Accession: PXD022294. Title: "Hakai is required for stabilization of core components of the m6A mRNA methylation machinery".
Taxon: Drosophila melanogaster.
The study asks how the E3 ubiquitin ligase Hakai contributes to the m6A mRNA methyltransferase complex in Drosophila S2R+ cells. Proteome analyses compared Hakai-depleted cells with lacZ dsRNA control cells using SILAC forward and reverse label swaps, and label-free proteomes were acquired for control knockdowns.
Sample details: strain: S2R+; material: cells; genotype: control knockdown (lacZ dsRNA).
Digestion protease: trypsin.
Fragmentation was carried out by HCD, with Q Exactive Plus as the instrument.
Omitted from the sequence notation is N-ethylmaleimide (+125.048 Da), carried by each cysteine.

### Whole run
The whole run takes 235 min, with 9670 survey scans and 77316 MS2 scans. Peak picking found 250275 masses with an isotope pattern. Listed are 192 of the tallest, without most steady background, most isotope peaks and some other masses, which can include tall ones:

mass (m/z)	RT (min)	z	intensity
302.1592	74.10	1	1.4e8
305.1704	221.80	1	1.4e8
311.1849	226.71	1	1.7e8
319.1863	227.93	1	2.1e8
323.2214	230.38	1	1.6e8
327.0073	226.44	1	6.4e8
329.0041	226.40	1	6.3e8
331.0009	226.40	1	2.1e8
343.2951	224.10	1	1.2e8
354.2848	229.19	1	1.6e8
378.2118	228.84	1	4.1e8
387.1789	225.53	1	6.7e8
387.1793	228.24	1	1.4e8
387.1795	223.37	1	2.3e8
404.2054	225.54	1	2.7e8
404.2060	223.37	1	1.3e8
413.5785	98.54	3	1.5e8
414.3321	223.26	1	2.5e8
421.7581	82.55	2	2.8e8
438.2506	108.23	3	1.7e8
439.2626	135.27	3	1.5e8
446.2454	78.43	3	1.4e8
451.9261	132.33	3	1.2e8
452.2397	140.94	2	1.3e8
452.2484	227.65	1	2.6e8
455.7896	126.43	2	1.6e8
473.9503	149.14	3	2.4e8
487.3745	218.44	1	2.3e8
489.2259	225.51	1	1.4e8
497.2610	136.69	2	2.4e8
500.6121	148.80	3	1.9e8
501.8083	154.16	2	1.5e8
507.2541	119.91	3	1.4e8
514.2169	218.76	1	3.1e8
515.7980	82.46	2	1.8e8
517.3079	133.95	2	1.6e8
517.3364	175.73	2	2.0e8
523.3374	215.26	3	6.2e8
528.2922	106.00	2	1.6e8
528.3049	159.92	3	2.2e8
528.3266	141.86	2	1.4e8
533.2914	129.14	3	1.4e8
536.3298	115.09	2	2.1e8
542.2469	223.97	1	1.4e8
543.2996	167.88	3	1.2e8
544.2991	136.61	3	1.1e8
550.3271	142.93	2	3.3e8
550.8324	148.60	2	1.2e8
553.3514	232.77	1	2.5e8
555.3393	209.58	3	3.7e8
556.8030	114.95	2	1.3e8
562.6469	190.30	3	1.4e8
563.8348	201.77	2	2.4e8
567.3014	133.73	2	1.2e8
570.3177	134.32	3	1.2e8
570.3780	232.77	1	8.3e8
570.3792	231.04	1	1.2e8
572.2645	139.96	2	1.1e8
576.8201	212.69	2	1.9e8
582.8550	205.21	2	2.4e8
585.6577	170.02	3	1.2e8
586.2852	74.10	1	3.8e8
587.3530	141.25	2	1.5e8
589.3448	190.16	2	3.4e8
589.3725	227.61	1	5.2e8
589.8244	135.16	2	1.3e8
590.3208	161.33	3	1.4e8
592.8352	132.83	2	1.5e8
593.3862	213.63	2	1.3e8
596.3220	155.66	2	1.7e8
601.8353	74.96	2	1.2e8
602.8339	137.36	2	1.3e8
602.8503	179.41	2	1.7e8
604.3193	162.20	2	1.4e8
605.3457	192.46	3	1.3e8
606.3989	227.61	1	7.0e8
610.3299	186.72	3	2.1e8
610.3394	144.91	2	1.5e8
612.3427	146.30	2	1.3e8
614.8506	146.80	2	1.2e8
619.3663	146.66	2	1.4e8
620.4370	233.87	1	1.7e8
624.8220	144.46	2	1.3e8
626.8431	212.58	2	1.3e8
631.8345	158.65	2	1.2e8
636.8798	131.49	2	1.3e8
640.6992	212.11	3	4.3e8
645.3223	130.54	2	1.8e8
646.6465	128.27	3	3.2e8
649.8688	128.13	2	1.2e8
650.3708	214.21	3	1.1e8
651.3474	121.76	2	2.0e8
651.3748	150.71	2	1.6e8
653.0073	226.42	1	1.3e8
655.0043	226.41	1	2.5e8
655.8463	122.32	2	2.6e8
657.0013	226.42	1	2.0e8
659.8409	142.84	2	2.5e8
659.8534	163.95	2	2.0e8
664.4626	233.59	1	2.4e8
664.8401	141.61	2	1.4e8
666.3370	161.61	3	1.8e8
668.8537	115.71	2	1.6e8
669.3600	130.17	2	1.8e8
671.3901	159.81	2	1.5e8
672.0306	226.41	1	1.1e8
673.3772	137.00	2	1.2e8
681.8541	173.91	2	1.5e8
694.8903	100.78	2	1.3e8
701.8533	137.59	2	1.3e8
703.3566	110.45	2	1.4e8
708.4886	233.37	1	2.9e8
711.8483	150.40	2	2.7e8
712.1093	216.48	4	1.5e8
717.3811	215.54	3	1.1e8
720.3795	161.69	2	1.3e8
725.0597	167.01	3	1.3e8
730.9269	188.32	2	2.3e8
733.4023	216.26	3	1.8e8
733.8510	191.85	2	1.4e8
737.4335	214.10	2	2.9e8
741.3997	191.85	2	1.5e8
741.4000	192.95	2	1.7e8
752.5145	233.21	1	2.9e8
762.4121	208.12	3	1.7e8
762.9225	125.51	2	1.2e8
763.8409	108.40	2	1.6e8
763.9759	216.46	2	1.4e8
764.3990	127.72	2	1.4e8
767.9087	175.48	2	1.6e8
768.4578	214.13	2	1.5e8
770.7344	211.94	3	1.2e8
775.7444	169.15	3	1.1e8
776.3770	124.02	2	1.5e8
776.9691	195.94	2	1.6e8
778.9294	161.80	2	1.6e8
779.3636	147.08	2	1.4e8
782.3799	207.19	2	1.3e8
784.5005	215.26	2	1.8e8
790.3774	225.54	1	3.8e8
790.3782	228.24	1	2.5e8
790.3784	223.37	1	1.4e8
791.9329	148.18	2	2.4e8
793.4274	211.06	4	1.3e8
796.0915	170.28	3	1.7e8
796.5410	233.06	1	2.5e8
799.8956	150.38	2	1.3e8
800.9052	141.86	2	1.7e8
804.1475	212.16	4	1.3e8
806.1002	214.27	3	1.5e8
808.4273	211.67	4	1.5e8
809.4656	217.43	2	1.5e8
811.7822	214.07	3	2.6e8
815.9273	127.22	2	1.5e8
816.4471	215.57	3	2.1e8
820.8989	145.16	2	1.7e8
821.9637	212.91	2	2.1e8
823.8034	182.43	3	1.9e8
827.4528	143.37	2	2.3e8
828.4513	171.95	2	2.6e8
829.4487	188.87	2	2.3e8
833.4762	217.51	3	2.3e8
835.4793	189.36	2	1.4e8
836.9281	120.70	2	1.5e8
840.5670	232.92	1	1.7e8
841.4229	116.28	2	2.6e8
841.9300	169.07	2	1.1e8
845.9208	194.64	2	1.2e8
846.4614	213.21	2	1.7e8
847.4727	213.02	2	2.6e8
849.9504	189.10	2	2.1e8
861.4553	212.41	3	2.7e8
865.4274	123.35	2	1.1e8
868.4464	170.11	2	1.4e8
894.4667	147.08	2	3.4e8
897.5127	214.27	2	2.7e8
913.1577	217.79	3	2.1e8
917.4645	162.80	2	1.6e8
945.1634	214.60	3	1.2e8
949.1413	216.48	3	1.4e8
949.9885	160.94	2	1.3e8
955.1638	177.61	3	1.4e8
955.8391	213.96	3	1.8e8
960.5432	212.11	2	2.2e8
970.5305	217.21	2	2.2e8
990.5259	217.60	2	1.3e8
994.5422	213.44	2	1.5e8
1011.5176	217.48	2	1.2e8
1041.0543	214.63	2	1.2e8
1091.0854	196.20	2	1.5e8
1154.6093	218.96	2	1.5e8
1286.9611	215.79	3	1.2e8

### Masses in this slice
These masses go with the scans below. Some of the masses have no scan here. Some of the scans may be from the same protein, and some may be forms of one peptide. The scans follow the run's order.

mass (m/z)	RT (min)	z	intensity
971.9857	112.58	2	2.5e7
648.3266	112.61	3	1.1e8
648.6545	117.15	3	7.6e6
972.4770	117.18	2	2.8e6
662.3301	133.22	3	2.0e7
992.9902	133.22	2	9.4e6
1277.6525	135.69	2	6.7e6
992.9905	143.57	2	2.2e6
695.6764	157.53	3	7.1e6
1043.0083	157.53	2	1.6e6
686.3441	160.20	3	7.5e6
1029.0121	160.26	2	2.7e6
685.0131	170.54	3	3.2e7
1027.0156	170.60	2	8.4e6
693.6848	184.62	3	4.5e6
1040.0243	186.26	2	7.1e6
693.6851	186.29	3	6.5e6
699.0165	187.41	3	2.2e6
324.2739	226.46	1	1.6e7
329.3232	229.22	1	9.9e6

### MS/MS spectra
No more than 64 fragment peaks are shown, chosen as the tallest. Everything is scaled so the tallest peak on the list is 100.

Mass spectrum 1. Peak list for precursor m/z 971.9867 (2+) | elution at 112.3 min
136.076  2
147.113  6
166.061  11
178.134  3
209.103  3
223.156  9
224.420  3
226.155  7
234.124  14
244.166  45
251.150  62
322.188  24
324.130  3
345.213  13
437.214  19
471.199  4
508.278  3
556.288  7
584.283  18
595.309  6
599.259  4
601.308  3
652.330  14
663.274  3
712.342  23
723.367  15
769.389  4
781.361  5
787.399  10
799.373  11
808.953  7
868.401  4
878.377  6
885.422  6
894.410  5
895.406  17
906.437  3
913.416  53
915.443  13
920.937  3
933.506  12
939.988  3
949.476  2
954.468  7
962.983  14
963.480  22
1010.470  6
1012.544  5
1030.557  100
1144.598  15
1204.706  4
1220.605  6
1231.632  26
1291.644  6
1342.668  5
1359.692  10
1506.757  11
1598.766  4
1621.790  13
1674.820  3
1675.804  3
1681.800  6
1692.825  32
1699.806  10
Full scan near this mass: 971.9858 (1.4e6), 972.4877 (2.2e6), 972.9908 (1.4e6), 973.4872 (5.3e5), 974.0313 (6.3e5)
Assignment: LHADFQSNPPIAGSYTPK
How sure: 99%
Protein: Staphylococcal nuclease domain-containing protein 1 (Tudor-SN, Q9W0S7)
Fragment ions: 1030.56 [y10], 251.15 [b2], 913.42 [b8], 244.17 [y2], 1692.83 [y16], 1231.63 [y12], 322.19 [b3], 712.34 [b6], 963.48 [parent-NH3^2+], 437.21 [b4], 584.28 [b5], 895.41 [b8-H2O], 723.37 [y7], 1144.60 [y11], 962.98 [parent-H2O^2+], 652.33 [y6], 915.44 [y17^2+], 1621.79 [y15], 345.21 [y3], 933.51 [y9], 1506.76 [y14], 799.37 [b7], 1359.69 [y13], 1699.81 [b16], 223.16 [a2], 556.29 [a5], 226.16 [y2-H2O], 1291.64 [b12], 1220.61 [b11], 1681.80 [b16-H2O], 147.11 [y1], 1010.47 [b9], 595.31 [y5], 885.42 [a8], 1342.67 [y13-NH3], 781.36 [b7-H2O], 1012.54 [y10-H2O], 1598.77 [b15], 471.20 [internal HADF], 1675.80 [y16-NH3], 324.13 [internal HAD], 209.10 [internal HA], 906.44 [y17-H2O^2+], 1674.82 [y16-H2O], 508.28 [y4], 136.08 [Y immonium]

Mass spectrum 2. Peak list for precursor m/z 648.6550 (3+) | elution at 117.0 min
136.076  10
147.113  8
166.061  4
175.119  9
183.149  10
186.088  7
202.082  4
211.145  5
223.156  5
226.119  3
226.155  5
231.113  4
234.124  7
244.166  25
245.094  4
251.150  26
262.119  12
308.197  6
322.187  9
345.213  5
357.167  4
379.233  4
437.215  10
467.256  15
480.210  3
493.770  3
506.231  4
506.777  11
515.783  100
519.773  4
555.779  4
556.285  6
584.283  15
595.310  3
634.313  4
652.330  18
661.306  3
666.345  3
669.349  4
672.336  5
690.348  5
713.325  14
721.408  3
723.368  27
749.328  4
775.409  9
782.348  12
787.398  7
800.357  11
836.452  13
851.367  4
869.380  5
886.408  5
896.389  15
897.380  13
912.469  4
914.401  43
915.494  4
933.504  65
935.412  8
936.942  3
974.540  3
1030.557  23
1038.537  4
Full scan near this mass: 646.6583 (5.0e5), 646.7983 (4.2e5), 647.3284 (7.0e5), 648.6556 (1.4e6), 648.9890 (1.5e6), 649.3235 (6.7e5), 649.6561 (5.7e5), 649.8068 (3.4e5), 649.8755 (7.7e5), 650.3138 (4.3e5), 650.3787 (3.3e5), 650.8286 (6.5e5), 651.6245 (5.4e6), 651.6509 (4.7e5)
Against scan 1, this peptide measures about 0.98 Da heavier. Recurring here: scan 1's y1, y2, y3, y5, y6, y7, y9 and y10. Shifted by that mass: that scan's b6 to 713.33, b7 to 800.36, b8 to 914.40.
Assignment: LHADFQ[+0.9840]SNPPIAGSYTPK
How sure: 99%
Protein: Staphylococcal nuclease domain-containing protein 1 (Tudor-SN, Q9W0S7)
Fragment ions: 515.78 [y10^2+], 933.50 [y9], 914.40 [b8], 723.37 [y7], 251.15 [b2], 244.17 [y2], 1030.56 [y10], 652.33 [y6], 584.28 [b5], 467.26 [y9^2+], 896.39 [b8-H2O], 713.33 [b6], 836.45 [y8], 897.38 [b8-NH3], 782.35 [b7-H2O], 506.78 [y10-H2O^2+], 800.36 [b7], 183.15 [internal PI-CO], 437.22 [b4], 136.08 [Y immonium], 322.19 [b3], 147.11 [y1], 308.20 [internal PPI], 556.29 [a5], 211.15 [internal PI], 226.16 [y2-H2O], 223.16 [a2], 345.21 [y3], 886.41 [a8], 357.17 [b6^2+], 202.08 [internal SN], 915.49 [y9-H2O], 379.23 [internal PPIA], 506.23 [b9^2+], 595.31 [y5]

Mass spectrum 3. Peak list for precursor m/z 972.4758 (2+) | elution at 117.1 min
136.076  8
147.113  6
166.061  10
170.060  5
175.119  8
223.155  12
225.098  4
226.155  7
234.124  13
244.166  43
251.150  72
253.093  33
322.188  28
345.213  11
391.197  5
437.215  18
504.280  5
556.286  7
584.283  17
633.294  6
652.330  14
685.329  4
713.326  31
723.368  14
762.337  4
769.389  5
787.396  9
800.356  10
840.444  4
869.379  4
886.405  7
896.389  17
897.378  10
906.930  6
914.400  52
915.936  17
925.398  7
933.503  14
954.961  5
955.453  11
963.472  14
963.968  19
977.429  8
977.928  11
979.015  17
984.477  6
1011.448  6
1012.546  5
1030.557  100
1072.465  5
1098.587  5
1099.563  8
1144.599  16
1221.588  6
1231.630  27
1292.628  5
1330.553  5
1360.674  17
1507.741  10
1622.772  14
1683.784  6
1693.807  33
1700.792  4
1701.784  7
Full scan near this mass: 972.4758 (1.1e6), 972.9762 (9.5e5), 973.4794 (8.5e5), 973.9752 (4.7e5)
Same neutral mass as scan 2, at another charge and at about the same time. Shared peaks include scan 2's b8, y1, y2, y3, y6, y7, y9 and y10.
Assignment: LHADFQ[+0.9840]SNPPIAGSYTPK
How sure: 99%
Protein: Staphylococcal nuclease domain-containing protein 1 (Tudor-SN, Q9W0S7)
Fragment ions: 1030.56 [y10], 251.15 [b2], 914.40 [b8], 244.17 [y2], 1693.81 [y16], 713.33 [b6], 322.19 [b3], 1231.63 [y12], 963.97 [parent-NH3^2+], 437.22 [b4], 584.28 [b5], 915.94 [y17^2+], 896.39 [b8-H2O], 1360.67 [y13], 1144.60 [y11], 1622.77 [y15], 652.33 [y6], 933.50 [y9], 723.37 [y7], 963.47 [parent-H2O^2+], 223.16 [a2], 345.21 [y3], 897.38 [b8-NH3], 800.36 [b7], 1507.74 [y14], 136.08 [Y immonium], 886.41 [a8], 1701.78 [b16 M+1], 226.16 [y2-H2O], 556.29 [a5], 1221.59 [b11], 147.11 [y1], 1011.45 [b9], 906.93 [y17-H2O^2+], 1012.55 [y10-H2O], 1292.63 [b12], 1700.79 [b16], 685.33 [a6]

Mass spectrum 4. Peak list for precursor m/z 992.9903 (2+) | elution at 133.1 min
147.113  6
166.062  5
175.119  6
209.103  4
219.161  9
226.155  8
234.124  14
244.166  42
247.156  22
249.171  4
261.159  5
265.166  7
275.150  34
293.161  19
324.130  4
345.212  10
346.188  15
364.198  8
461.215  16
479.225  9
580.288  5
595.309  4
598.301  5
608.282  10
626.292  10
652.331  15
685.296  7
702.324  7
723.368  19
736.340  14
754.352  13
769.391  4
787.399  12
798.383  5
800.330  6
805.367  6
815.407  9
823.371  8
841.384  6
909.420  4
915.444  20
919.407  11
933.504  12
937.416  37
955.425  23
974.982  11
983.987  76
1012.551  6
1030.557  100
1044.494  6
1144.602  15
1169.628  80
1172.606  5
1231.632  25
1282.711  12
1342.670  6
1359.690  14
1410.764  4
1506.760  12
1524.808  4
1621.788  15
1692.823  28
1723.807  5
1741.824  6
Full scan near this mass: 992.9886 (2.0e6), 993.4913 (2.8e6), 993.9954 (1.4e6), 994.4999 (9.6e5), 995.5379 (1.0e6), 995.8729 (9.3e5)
Against scan 1, this peptide measures about 42.01 Da heavier. Recurring here: that scan's y10, y11, y12, y13, y14, y15, y16 and y17^2+. Shifted by that mass: that scan's b2 to 293.16, b3 to 364.20, b4 to 479.23, b5 to 626.29, b6 to 754.35.
Assignment: [+42.0106]-LHADFQSNPPIAGSYTPK
How sure: 90%
Protein: Staphylococcal nuclease domain-containing protein 1 (Tudor-SN, Q9W0S7)
Fragment ions: 1030.56 [y10], 983.99 [parent-H2O^2+], 244.17 [y2], 937.42 [b8-H2O], 275.15 [b2-H2O], 1692.82 [y16], 1231.63 [y12], 955.43 [b8], 915.44 [y17^2+], 723.37 [y7], 293.16 [b2], 461.22 [b4-H2O], 346.19 [b3-H2O], 652.33 [y6], 1621.79 [y15], 1144.60 [y11], 1359.69 [y13], 736.34 [b6-H2O], 754.35 [b6], 933.50 [y9], 1506.76 [y14], 345.21 [y3], 608.28 [b5-H2O], 626.29 [b5], 479.23 [b4], 823.37 [b7-H2O], 226.16 [y2-H2O], 364.20 [b3], 265.17 [a2], 147.11 [y1], 1342.67 [y13-NH3], 1741.82 [b16], 841.38 [b7], 1012.55 [y10-H2O], 598.30 [a5], 1723.81 [b16-H2O], 595.31 [y5], 324.13 [internal HAD], 209.10 [internal HA]

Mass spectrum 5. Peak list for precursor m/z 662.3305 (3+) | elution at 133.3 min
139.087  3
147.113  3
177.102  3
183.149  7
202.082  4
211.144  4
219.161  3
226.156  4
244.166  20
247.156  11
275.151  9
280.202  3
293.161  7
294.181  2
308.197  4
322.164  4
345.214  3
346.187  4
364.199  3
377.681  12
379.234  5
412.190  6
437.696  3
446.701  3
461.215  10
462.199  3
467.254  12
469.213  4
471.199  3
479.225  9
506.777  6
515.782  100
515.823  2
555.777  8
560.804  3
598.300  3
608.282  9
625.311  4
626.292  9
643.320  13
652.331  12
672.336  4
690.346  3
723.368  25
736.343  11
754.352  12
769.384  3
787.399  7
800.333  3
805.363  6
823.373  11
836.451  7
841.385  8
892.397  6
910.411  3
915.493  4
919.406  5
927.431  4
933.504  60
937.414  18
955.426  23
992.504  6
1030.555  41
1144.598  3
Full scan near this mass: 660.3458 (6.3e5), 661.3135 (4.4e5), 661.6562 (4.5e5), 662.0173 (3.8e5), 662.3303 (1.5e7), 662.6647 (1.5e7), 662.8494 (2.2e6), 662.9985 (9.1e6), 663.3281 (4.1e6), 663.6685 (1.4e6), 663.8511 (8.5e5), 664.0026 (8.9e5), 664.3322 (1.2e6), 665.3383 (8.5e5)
Same neutral mass as scan 4, at another charge and at about the same time. Recurring here: scan 4's y1, y2, y3, y6, y7, y9, y10 and y11.
Assignment: [+42.0106]-LHADFQSNPPIAGSYTPK
How sure: 85%
Protein: Staphylococcal nuclease domain-containing protein 1 (Tudor-SN, Q9W0S7)
Fragment ions: 515.78 [y10^2+], 933.50 [y9], 1030.56 [y10], 723.37 [y7], 955.43 [b8], 244.17 [y2], 937.41 [b8-H2O], 377.68 [b6^2+], 467.25 [y9^2+], 652.33 [y6], 754.35 [b6], 736.34 [b6-H2O], 823.37 [b7-H2O], 461.22 [b4-H2O], 626.29 [b5], 479.23 [b4], 608.28 [b5-H2O], 275.15 [b2-H2O], 841.39 [b7], 836.45 [y8], 183.15 [internal PI-CO], 293.16 [b2], 506.78 [y10-H2O^2+], 412.19 [b7-H2O^2+], 379.23 [internal PPIA], 469.21 [b8-H2O^2+], 226.16 [y2-H2O], 915.49 [y9-H2O], 308.20 [internal PPI], 202.08 [internal SN], 927.43 [a8], 346.19 [b3-H2O], 211.14 [internal PI], 147.11 [y1], 462.20 [internal ADFQ], 1144.60 [y11], 364.20 [b3], 471.20 [internal HADF], 598.30 [a5], 345.21 [y3]

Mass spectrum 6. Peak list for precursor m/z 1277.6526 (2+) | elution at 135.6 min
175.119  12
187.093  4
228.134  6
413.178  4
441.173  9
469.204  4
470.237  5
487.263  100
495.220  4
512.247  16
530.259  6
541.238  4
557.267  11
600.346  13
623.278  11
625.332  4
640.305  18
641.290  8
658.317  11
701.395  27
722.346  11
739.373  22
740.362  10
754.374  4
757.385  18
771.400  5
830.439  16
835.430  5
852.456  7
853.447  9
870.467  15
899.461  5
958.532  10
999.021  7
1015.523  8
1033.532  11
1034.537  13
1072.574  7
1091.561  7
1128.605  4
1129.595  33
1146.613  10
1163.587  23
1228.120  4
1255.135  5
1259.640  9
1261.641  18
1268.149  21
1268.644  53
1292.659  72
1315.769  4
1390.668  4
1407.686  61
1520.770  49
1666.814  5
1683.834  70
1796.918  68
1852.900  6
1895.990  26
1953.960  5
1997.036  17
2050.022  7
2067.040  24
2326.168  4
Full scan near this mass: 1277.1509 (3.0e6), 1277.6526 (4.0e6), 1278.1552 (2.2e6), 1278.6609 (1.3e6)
Assignment: VQGSNATVLYIDYGNKETLPTNR as its M+1 isotope
How sure: 99%
Protein: Staphylococcal nuclease domain-containing protein 1 (Tudor-SN, Q9W0S7)
Fragment ions: 487.26 [y4], 1292.66 [y11], 1683.83 [y14], 1796.92 [y15], 1407.69 [y12], 1268.64 [parent-NH3^2+], 1520.77 [y13], 1129.60 [y10], 701.40 [y6], 1895.99 [y16], 2067.04 [b19], 1163.59 [y21^2+], 739.37 [b8-H2O], 1268.15 [parent-H2O^2+], 757.39 [b8], 640.31 [b7-H2O], 1261.64 [b12], 1997.04 [y17], 830.44 [y7], 870.47 [b9], 600.35 [y5], 1034.54 [y18^2+], 175.12 [y1], 557.27 [b6], 1033.53 [b10], 658.32 [b7], 740.36 [b8-NH3], 958.53 [y8], 1146.61 [b11], 853.45 [b9-NH3], 1015.52 [b10-H2O], 641.29 [b7-NH3], 1091.56 [y19^2+], 999.02 [y17^2+], 852.46 [b9-H2O], 1072.57 [y9], 2050.02 [b19-NH3], 228.13 [b2], 1852.90 [b17], 1953.96 [b18], 1666.81 [y14-NH3], 470.24 [y4-NH3], 2326.17 [y21], 1390.67 [y12-NH3], 469.20 [b5-NH3], 1128.61 [b11-H2O]

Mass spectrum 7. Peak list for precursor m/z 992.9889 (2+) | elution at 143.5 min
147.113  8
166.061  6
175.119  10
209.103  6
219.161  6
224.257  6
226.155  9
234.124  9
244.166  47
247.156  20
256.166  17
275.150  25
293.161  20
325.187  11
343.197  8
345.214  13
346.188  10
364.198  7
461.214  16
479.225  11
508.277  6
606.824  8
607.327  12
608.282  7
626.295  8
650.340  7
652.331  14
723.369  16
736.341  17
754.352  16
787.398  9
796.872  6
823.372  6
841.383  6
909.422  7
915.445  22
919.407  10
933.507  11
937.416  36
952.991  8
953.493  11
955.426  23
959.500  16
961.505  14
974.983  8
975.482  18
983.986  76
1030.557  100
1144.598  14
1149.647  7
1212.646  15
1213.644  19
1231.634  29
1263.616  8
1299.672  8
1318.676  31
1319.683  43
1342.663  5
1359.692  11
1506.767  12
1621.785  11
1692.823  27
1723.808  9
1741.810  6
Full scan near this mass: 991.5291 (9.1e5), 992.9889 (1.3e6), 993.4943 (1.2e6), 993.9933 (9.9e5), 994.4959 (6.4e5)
The same precursor as scan 4, but 10 min later. Shared peaks include that scan's y10, y11, y12, y13, y14, y15, y16 and y17^2+.
Assignment: [+42.0106]-LHADFQSNPPIAGSYTPK
How sure: 90%
Protein: Staphylococcal nuclease domain-containing protein 1 (Tudor-SN, Q9W0S7)
Fragment ions: 1030.56 [y10], 983.99 [parent-H2O^2+], 244.17 [y2], 937.42 [b8-H2O], 1231.63 [y12], 1692.82 [y16], 275.15 [b2-H2O], 955.43 [b8], 915.45 [y17^2+], 293.16 [b2], 736.34 [b6-H2O], 754.35 [b6], 461.21 [b4-H2O], 723.37 [y7], 652.33 [y6], 1144.60 [y11], 345.21 [y3], 1506.77 [y14], 933.51 [y9], 1621.79 [y15], 479.23 [b4], 1359.69 [y13], 346.19 [b3-H2O], 226.16 [y2-H2O], 1723.81 [b16-H2O], 626.30 [b5], 147.11 [y1], 608.28 [b5-H2O], 364.20 [b3], 209.10 [internal HA], 1741.81 [b16], 823.37 [b7-H2O], 841.38 [b7], 508.28 [y4], 1342.66 [y13-NH3]

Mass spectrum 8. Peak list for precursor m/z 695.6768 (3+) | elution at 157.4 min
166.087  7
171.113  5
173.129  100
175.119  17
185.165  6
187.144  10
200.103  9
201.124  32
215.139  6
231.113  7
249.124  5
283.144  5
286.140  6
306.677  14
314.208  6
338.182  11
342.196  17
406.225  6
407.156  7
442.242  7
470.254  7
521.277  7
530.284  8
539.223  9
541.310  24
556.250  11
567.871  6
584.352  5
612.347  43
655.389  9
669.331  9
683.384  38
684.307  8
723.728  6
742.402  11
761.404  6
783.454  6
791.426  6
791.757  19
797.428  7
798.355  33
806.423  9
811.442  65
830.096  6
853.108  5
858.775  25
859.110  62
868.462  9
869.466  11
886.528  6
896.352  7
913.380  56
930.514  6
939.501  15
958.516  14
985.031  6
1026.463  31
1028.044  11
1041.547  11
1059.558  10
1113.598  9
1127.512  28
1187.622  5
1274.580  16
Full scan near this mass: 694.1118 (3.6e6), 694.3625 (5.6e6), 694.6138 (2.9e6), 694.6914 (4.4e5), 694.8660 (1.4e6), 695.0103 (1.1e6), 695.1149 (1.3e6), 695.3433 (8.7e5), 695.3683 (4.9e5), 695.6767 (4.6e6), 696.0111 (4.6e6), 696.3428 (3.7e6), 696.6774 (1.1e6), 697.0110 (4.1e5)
Assignment: RGDLVAAQFTLDNQW[+31.9898]YR
How sure: 90%
Protein: Staphylococcal nuclease domain-containing protein 1 (Tudor-SN, Q9W0S7)
Fragment ions: 811.44 [b8], 913.38 [y6], 612.35 [b6], 683.38 [b7], 798.36 [y5], 1026.46 [y7], 1127.51 [y8], 541.31 [b5], 342.20 [b7^2+], 175.12 [y1], 1274.58 [y9], 958.52 [b9], 306.68 [b6^2+], 1041.55 [b10-H2O], 556.25 [y3], 338.18 [y2], 187.14 [internal TL-CO], 1059.56 [b10], 200.10 [internal AQ], 539.22 [y3-NH3], 655.39 [a7], 530.28 [b10^2+], 684.31 [y4], 521.28 [b10-H2O^2+], 231.11 [internal FT-H2O], 896.35 [y6-NH3], 442.24 [b4], 406.23 [b8^2+], 286.14 [internal GDL], 215.14 [internal TL], 930.51 [a9], 249.12 [internal FT], 171.11 [internal VA], 584.35 [a6]

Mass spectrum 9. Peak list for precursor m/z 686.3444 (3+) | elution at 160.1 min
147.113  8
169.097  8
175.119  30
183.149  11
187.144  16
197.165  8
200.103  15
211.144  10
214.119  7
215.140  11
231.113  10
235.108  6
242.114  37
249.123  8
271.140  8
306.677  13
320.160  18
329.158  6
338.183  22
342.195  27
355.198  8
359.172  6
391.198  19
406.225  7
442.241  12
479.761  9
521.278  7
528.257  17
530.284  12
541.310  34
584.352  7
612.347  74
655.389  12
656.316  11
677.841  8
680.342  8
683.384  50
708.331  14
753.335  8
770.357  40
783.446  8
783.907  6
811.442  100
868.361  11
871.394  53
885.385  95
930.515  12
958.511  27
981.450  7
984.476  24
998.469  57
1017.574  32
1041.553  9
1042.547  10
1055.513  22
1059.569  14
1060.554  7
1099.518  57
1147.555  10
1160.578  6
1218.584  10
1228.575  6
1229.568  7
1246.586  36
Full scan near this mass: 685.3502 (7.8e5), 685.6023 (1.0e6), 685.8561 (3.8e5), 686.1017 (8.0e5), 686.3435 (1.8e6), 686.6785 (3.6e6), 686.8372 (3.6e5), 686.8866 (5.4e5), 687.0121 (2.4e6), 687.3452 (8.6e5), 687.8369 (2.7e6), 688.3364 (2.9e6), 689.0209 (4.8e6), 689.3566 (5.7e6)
Against scan 8, the neutral mass is about 28.00 Da lighter. The peaks in common include scan 8's b7^2+, b8, b8^2+, b9, b10, b10^2+, y1 and y2. Shifted by that mass: scan 8's y3 to 528.26, y4 to 656.32, y5 to 770.36, y6 to 885.39, y7 to 998.47.
Assignment: RGDLVAAQFTLDNQW[+3.9949]YR
How sure: 90%
Protein: Staphylococcal nuclease domain-containing protein 1 (Tudor-SN, Q9W0S7)
Fragment ions: 811.44 [b8], 885.39 [y6], 612.35 [b6], 998.47 [y7], 1099.52 [y8], 683.38 [b7], 770.36 [y5], 1246.59 [y9], 541.31 [b5], 175.12 [y1], 342.20 [b7^2+], 958.51 [b9], 338.18 [y2], 528.26 [y3], 187.14 [internal TL-CO], 200.10 [internal AQ], 1059.57 [b10], 306.68 [b6^2+], 442.24 [b4], 530.28 [b10^2+], 655.39 [a7], 930.52 [a9], 656.32 [y4], 215.14 [internal TL], 868.36 [y6-NH3], 231.11 [internal FT-H2O], 1042.55 [b10-H2O M+1], 479.76 [b9^2+], 1041.55 [b10-H2O], 680.34 [parent-H2O^3+], 753.34 [y5-NH3], 783.45 [a8], 271.14 [internal AAQ], 249.12 [internal FT], 521.28 [b10-H2O^2+], 406.23 [b8^2+], 981.45 [y7-NH3], 1229.57 [y9-NH3], 584.35 [a6], 329.16 [b3], 1228.58 [y9-H2O]

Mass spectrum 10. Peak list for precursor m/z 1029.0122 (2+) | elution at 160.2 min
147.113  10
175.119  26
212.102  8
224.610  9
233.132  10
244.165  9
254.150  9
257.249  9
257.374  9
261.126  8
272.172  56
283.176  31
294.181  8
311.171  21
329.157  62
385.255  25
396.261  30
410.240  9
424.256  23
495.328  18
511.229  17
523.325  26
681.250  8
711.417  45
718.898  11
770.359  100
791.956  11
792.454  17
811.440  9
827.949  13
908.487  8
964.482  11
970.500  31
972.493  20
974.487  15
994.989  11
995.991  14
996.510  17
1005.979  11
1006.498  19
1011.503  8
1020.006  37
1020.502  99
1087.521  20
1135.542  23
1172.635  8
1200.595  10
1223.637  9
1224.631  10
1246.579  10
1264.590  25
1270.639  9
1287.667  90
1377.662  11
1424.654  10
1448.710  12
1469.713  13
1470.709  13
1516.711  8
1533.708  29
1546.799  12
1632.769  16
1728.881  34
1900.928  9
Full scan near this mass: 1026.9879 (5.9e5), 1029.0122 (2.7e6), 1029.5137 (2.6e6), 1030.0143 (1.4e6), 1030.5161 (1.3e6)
Assignment: RGDLVAAQFTLDNQW[+3.9949]YR
How sure: 40%
Protein: Staphylococcal nuclease domain-containing protein 1 (Tudor-SN, Q9W0S7), if the peptide is right
Fragment ions: 770.36 [y5], 1020.50 [parent-NH3^2+], 1287.67 [b12], 329.16 [b3], 1020.01 [parent-H2O^2+], 1728.88 [y14], 175.12 [y1], 511.23 [y3-NH3], 1246.58 [y9], 811.44 [b8], 1270.64 [b12-NH3], 1900.93 [y16], 1172.64 [b11], 1516.71 [y12]

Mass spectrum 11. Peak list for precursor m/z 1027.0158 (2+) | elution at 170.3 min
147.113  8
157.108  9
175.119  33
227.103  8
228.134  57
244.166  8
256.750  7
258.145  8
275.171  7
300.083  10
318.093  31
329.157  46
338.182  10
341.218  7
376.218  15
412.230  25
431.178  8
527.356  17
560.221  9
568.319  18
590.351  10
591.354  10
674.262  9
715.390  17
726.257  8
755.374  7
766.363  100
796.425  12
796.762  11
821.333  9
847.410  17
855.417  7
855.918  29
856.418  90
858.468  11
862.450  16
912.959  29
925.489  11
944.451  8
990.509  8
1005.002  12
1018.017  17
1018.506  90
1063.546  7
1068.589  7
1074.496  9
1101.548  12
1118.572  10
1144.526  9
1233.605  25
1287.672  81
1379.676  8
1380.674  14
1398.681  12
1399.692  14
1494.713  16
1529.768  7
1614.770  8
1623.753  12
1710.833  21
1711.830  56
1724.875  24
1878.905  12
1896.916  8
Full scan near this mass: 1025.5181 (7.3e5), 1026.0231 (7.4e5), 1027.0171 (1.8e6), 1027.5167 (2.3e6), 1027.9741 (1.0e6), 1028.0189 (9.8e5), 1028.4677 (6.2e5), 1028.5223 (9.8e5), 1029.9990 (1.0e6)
Against scan 9, this peptide measures about 3.99 Da lighter. Recurring here: that scan's b3, y1 and y2. Moved by the same mass: scan 9's y5 to 766.36.
Assignment: RGDLVAAQFTLDNQWYR
How sure: 90%
Protein: Staphylococcal nuclease domain-containing protein 1 (Tudor-SN, Q9W0S7)
Fragment ions: 766.36 [y5], 1018.51 [parent-NH3^2+], 1287.67 [b12], 329.16 [b3], 175.12 [y1], 1724.88 [y14], 1018.02 [parent-H2O^2+], 1494.71 [y12-H2O], 1878.91 [b16], 338.18 [y2], 157.11 [y1-H2O], 1896.92 [y16], 1529.77 [b14]
Probable second peptide in the scan: INIPSQSDESEFITIAGTK, 2+, precursor 1025.52. Ions: 147.11 [y1], 228.13 [b2], 341.22 [b3], 376.22 [y4], 590.35 [y6], 855.42 [b8]

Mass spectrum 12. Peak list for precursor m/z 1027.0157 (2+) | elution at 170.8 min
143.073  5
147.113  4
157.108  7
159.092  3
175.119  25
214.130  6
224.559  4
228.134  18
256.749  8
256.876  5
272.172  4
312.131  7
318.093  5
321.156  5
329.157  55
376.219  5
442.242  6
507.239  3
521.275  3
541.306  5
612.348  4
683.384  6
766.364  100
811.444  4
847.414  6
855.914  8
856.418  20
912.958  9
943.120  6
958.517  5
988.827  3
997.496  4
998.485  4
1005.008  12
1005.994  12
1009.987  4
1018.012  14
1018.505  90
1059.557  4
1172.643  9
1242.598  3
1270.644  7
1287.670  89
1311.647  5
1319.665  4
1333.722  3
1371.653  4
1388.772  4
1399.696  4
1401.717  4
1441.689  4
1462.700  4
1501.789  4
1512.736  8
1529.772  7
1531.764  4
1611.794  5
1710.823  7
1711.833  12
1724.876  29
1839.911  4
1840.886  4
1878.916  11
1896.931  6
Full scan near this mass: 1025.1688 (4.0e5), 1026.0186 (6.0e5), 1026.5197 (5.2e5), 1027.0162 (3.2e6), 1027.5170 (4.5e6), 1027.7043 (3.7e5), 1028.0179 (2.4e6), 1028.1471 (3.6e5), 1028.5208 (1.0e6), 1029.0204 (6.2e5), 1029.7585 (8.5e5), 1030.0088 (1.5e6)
The same precursor as scan 11 and at about the same time. Shared peaks include scan 11's b3, b12, b14, b16, y1, y5, y14 and y16.
Assignment: RGDLVAAQFTLDNQWYR
How sure: 99%
Protein: Staphylococcal nuclease domain-containing protein 1 (Tudor-SN, Q9W0S7)
Fragment ions: 766.36 [y5], 1018.51 [parent-NH3^2+], 1287.67 [b12], 329.16 [b3], 1724.88 [y14], 175.12 [y1], 1018.01 [parent-H2O^2+], 1878.92 [b16], 1172.64 [b11], 1512.74 [y12], 1270.64 [b12-NH3], 1529.77 [b14], 312.13 [b3-NH3], 157.11 [y1-H2O], 1896.93 [y16], 683.38 [b7], 442.24 [b4], 214.13 [b2], 1611.79 [y13], 541.31 [b5], 321.16 [y2-NH3], 958.52 [b9], 1401.72 [b13], 1059.56 [b10], 1441.69 [y11], 612.35 [b6], 1839.91 [y15], 811.44 [b8], 507.24 [y3-NH3], 159.09 [W immonium], 1242.60 [y9], 521.28 [b10-H2O^2+]

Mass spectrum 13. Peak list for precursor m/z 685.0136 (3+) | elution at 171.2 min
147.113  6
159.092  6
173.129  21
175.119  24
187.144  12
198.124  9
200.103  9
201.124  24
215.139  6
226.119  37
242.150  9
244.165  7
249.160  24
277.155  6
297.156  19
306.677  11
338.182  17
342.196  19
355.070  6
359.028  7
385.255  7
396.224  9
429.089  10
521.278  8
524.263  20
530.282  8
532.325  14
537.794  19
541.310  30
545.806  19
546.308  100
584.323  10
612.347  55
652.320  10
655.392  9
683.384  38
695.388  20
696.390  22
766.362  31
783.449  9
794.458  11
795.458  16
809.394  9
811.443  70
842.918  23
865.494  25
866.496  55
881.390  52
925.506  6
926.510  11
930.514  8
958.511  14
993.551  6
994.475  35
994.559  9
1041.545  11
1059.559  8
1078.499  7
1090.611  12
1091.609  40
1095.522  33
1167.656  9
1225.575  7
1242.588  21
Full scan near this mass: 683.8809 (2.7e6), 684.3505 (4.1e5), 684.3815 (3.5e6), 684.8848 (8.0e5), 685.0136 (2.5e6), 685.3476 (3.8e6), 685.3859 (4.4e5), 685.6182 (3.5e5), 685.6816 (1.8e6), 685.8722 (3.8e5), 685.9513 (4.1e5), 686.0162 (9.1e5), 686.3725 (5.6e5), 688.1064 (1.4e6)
The same neutral mass as scan 11, in a different charge state. Shared peaks include that scan's y1, y2 and y5.
Assignment: RGDLVAAQFTLDNQWYR
How sure: 99%
Protein: Staphylococcal nuclease domain-containing protein 1 (Tudor-SN, Q9W0S7)
Fragment ions: 811.44 [b8], 612.35 [b6], 881.39 [y6], 683.38 [b7], 994.48 [y7], 1095.52 [y8], 766.36 [y5], 541.31 [b5], 175.12 [y1], 1242.59 [y9], 524.26 [y3], 342.20 [b7^2+], 338.18 [y2], 958.51 [b9], 187.14 [internal TL-CO], 306.68 [b6^2+], 1041.55 [b10-H2O], 652.32 [y4], 200.10 [internal AQ], 783.45 [a8], 242.15 [internal VAA], 655.39 [a7], 530.28 [b10^2+], 930.51 [a9], 521.28 [b10-H2O^2+], 1059.56 [b10], 1078.50 [y8-NH3], 1225.58 [y9-NH3], 215.14 [internal TL], 159.09 [W immonium]

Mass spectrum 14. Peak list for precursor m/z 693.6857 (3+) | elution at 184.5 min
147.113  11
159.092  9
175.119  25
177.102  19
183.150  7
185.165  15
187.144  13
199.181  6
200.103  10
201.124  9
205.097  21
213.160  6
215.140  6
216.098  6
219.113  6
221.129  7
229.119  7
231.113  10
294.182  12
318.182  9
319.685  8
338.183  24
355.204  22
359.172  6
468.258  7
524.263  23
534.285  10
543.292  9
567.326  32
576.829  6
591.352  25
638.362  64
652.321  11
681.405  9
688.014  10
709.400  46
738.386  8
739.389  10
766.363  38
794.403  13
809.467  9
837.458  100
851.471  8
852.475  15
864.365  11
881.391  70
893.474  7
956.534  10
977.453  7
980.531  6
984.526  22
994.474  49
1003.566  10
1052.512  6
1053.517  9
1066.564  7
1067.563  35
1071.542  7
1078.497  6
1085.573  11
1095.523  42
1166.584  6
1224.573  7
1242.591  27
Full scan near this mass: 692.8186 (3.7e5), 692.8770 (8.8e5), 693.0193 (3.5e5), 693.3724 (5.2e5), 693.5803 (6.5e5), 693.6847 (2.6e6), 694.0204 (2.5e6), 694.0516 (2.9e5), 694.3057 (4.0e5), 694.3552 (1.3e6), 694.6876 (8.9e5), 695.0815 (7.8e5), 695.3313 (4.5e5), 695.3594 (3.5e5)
Compared with scan 13, the neutral mass is about 26.02 Da heavier. The peaks in common include scan 13's y2, y3, y4, y5, y6, y7, y8 and y9. Moved by the same mass, divided by the ion's charge: that scan's b5 to 567.33, b6 to 638.36, b6^2+ to 319.69, b7 to 709.40, b7^2+ to 355.20.
Assignment: [+26.0157]-RGDLVAAQFTLDNQWYR
How sure: 50%
Protein: Staphylococcal nuclease domain-containing protein 1 (Tudor-SN, Q9W0S7), if the peptide is right
Fragment ions: 837.46 [b8], 881.39 [y6], 638.36 [b6], 994.47 [y7], 709.40 [b7], 1095.52 [y8], 766.36 [y5], 1067.56 [b10-H2O], 567.33 [b5], 1242.59 [y9], 175.12 [y1], 338.18 [y2], 524.26 [y3], 984.53 [b9], 355.20 [b7^2+], 185.17 [internal LV-CO], 187.14 [internal TL-CO], 1085.57 [b10], 652.32 [y4], 864.37 [y6-NH3], 200.10 [internal AQ], 534.29 [b10-H2O^2+], 956.53 [a9], 688.01 [parent-NH3^3+], 159.09 [W immonium], 201.12 [internal DL-CO], 809.47 [a8], 681.41 [a7], 543.29 [b10^2+], 319.69 [b6^2+], 468.26 [b4], 229.12 [internal DL], 1224.57 [y9-H2O], 977.45 [y7-NH3], 215.14 [internal TL], 213.16 [internal LV], 1078.50 [y8-NH3]

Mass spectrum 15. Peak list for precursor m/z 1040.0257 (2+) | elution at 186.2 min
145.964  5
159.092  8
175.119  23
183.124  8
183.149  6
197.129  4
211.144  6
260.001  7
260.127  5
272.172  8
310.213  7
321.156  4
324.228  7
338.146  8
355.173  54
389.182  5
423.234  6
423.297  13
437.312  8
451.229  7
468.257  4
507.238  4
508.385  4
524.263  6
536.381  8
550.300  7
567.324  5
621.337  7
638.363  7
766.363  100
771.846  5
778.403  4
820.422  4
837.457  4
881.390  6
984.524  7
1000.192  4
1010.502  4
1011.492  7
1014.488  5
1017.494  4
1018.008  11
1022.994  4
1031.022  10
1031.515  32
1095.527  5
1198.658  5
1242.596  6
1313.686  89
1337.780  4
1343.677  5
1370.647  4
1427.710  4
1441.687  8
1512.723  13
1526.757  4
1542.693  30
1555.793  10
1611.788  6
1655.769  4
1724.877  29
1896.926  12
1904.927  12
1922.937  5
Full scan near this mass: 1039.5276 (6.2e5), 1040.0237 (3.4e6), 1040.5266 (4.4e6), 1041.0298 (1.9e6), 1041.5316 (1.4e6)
Compared with scan 13, this peptide measures about 26.02 Da heavier. Recurring here: that scan's y1, y3, y5, y6, y8 and y9. Shifted by that mass: scan 13's b5 to 567.32, b6 to 638.36, b8 to 837.46, b9 to 984.52.
Assignment: [+26.0157]-RGDLVAAQFTLDNQWYR
How sure: 85%
Protein: Staphylococcal nuclease domain-containing protein 1 (Tudor-SN, Q9W0S7)
Fragment ions: 766.36 [y5], 1313.69 [b12], 355.17 [b3], 1031.52 [parent-NH3^2+], 1724.88 [y14], 175.12 [y1], 1512.72 [y12], 1904.93 [b16], 1896.93 [y16], 1555.79 [b14], 1031.02 [parent-H2O^2+], 338.15 [b3-NH3], 1441.69 [y11], 183.12 [b1], 159.09 [W immonium], 638.36 [b6], 451.23 [b4-NH3], 621.34 [b6-NH3], 984.52 [b9], 550.30 [b5-NH3], 524.26 [y3], 1242.60 [y9], 881.39 [y6], 1611.79 [y13], 1198.66 [b11], 567.32 [b5], 1095.53 [y8], 837.46 [b8], 321.16 [y2-NH3], 778.40 [b14^2+], 1370.65 [y10], 507.24 [y3-NH3], 468.26 [b4]

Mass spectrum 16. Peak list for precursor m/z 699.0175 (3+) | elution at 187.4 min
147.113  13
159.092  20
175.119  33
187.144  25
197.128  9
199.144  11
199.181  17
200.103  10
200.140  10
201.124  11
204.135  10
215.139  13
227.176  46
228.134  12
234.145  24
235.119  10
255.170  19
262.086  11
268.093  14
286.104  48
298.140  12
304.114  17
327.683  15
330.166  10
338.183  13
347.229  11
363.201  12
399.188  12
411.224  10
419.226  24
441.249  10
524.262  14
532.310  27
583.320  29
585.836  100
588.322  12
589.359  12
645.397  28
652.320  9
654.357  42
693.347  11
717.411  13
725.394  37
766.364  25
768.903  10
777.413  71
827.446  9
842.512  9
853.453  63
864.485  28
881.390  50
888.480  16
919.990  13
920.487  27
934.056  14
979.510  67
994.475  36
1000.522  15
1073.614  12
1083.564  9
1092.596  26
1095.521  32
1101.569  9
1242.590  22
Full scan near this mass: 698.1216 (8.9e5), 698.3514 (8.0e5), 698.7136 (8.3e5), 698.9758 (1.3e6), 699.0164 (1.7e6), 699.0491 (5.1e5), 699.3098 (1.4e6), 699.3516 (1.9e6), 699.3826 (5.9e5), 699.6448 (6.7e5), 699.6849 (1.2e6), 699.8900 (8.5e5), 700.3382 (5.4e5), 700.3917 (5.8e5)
Assignment: [+42.0106]-RGDLVAAQFTLDNQWYR
How sure: 45%
Protein: Staphylococcal nuclease domain-containing protein 1 (Tudor-SN, Q9W0S7), if the peptide is right
Fragment ions: 853.45 [b8], 881.39 [y6], 654.36 [b6], 725.39 [b7], 994.48 [y7], 175.12 [y1], 1095.52 [y8], 583.32 [b5], 766.36 [y5], 1242.59 [y9], 159.09 [W immonium], 327.68 [b6^2+], 1000.52 [b9], 524.26 [y3], 338.18 [y2], 363.20 [b7^2+], 693.35 [parent-NH3^3+], 330.17 [internal TLD], 652.32 [y4], 1101.57 [b10], 1083.56 [b10-H2O]

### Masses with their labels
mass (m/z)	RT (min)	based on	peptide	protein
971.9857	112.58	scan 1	LHADFQSNPPIAGSYTPK	Tudor-SN
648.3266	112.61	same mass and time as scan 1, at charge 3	LHADFQSNPPIAGSYTPK	Tudor-SN
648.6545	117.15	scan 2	LHADFQ[+0.9840]SNPPIAGSYTPK	Tudor-SN
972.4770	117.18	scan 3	LHADFQ[+0.9840]SNPPIAGSYTPK	Tudor-SN
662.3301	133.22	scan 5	[+42.0106]-LHADFQSNPPIAGSYTPK	Tudor-SN
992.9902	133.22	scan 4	[+42.0106]-LHADFQSNPPIAGSYTPK	Tudor-SN
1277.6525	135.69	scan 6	VQGSNATVLYIDYGNKETLPTNR as its M+1 isotope	Tudor-SN
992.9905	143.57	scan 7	[+42.0106]-LHADFQSNPPIAGSYTPK	Tudor-SN
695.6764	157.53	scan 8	RGDLVAAQFTLDNQW[+31.9898]YR	Tudor-SN
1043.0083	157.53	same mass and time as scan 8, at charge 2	RGDLVAAQFTLDNQW[+31.9898]YR	Tudor-SN
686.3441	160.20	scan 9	RGDLVAAQFTLDNQW[+3.9949]YR	Tudor-SN
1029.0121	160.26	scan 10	RGDLVAAQFTLDNQW[+3.9949]YR (only a guess)	Tudor-SN, if the peptide is right
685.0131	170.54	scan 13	RGDLVAAQFTLDNQWYR	Tudor-SN
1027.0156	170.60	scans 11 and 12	RGDLVAAQFTLDNQWYR	Tudor-SN
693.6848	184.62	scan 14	[+26.0157]-RGDLVAAQFTLDNQWYR (uncertain)	Tudor-SN, if the peptide is right
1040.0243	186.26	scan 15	[+26.0157]-RGDLVAAQFTLDNQWYR	Tudor-SN
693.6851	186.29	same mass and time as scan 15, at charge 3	[+26.0157]-RGDLVAAQFTLDNQWYR	Tudor-SN
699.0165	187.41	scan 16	[+42.0106]-RGDLVAAQFTLDNQWYR (only a guess)	Tudor-SN, if the peptide is right
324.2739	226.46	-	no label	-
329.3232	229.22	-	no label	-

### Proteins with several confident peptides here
- Scans 1, 2, 3, 4, 5, 6, 7, 8, 9, 11, 12, 13 and 15: 3 peptides of Staphylococcal nuclease domain-containing protein 1 (Tudor-SN, Q9W0S7). These scans cover residues 734-768 and 774-796 of its 926 residues. Scans 10, 14 and 16 may belong here too.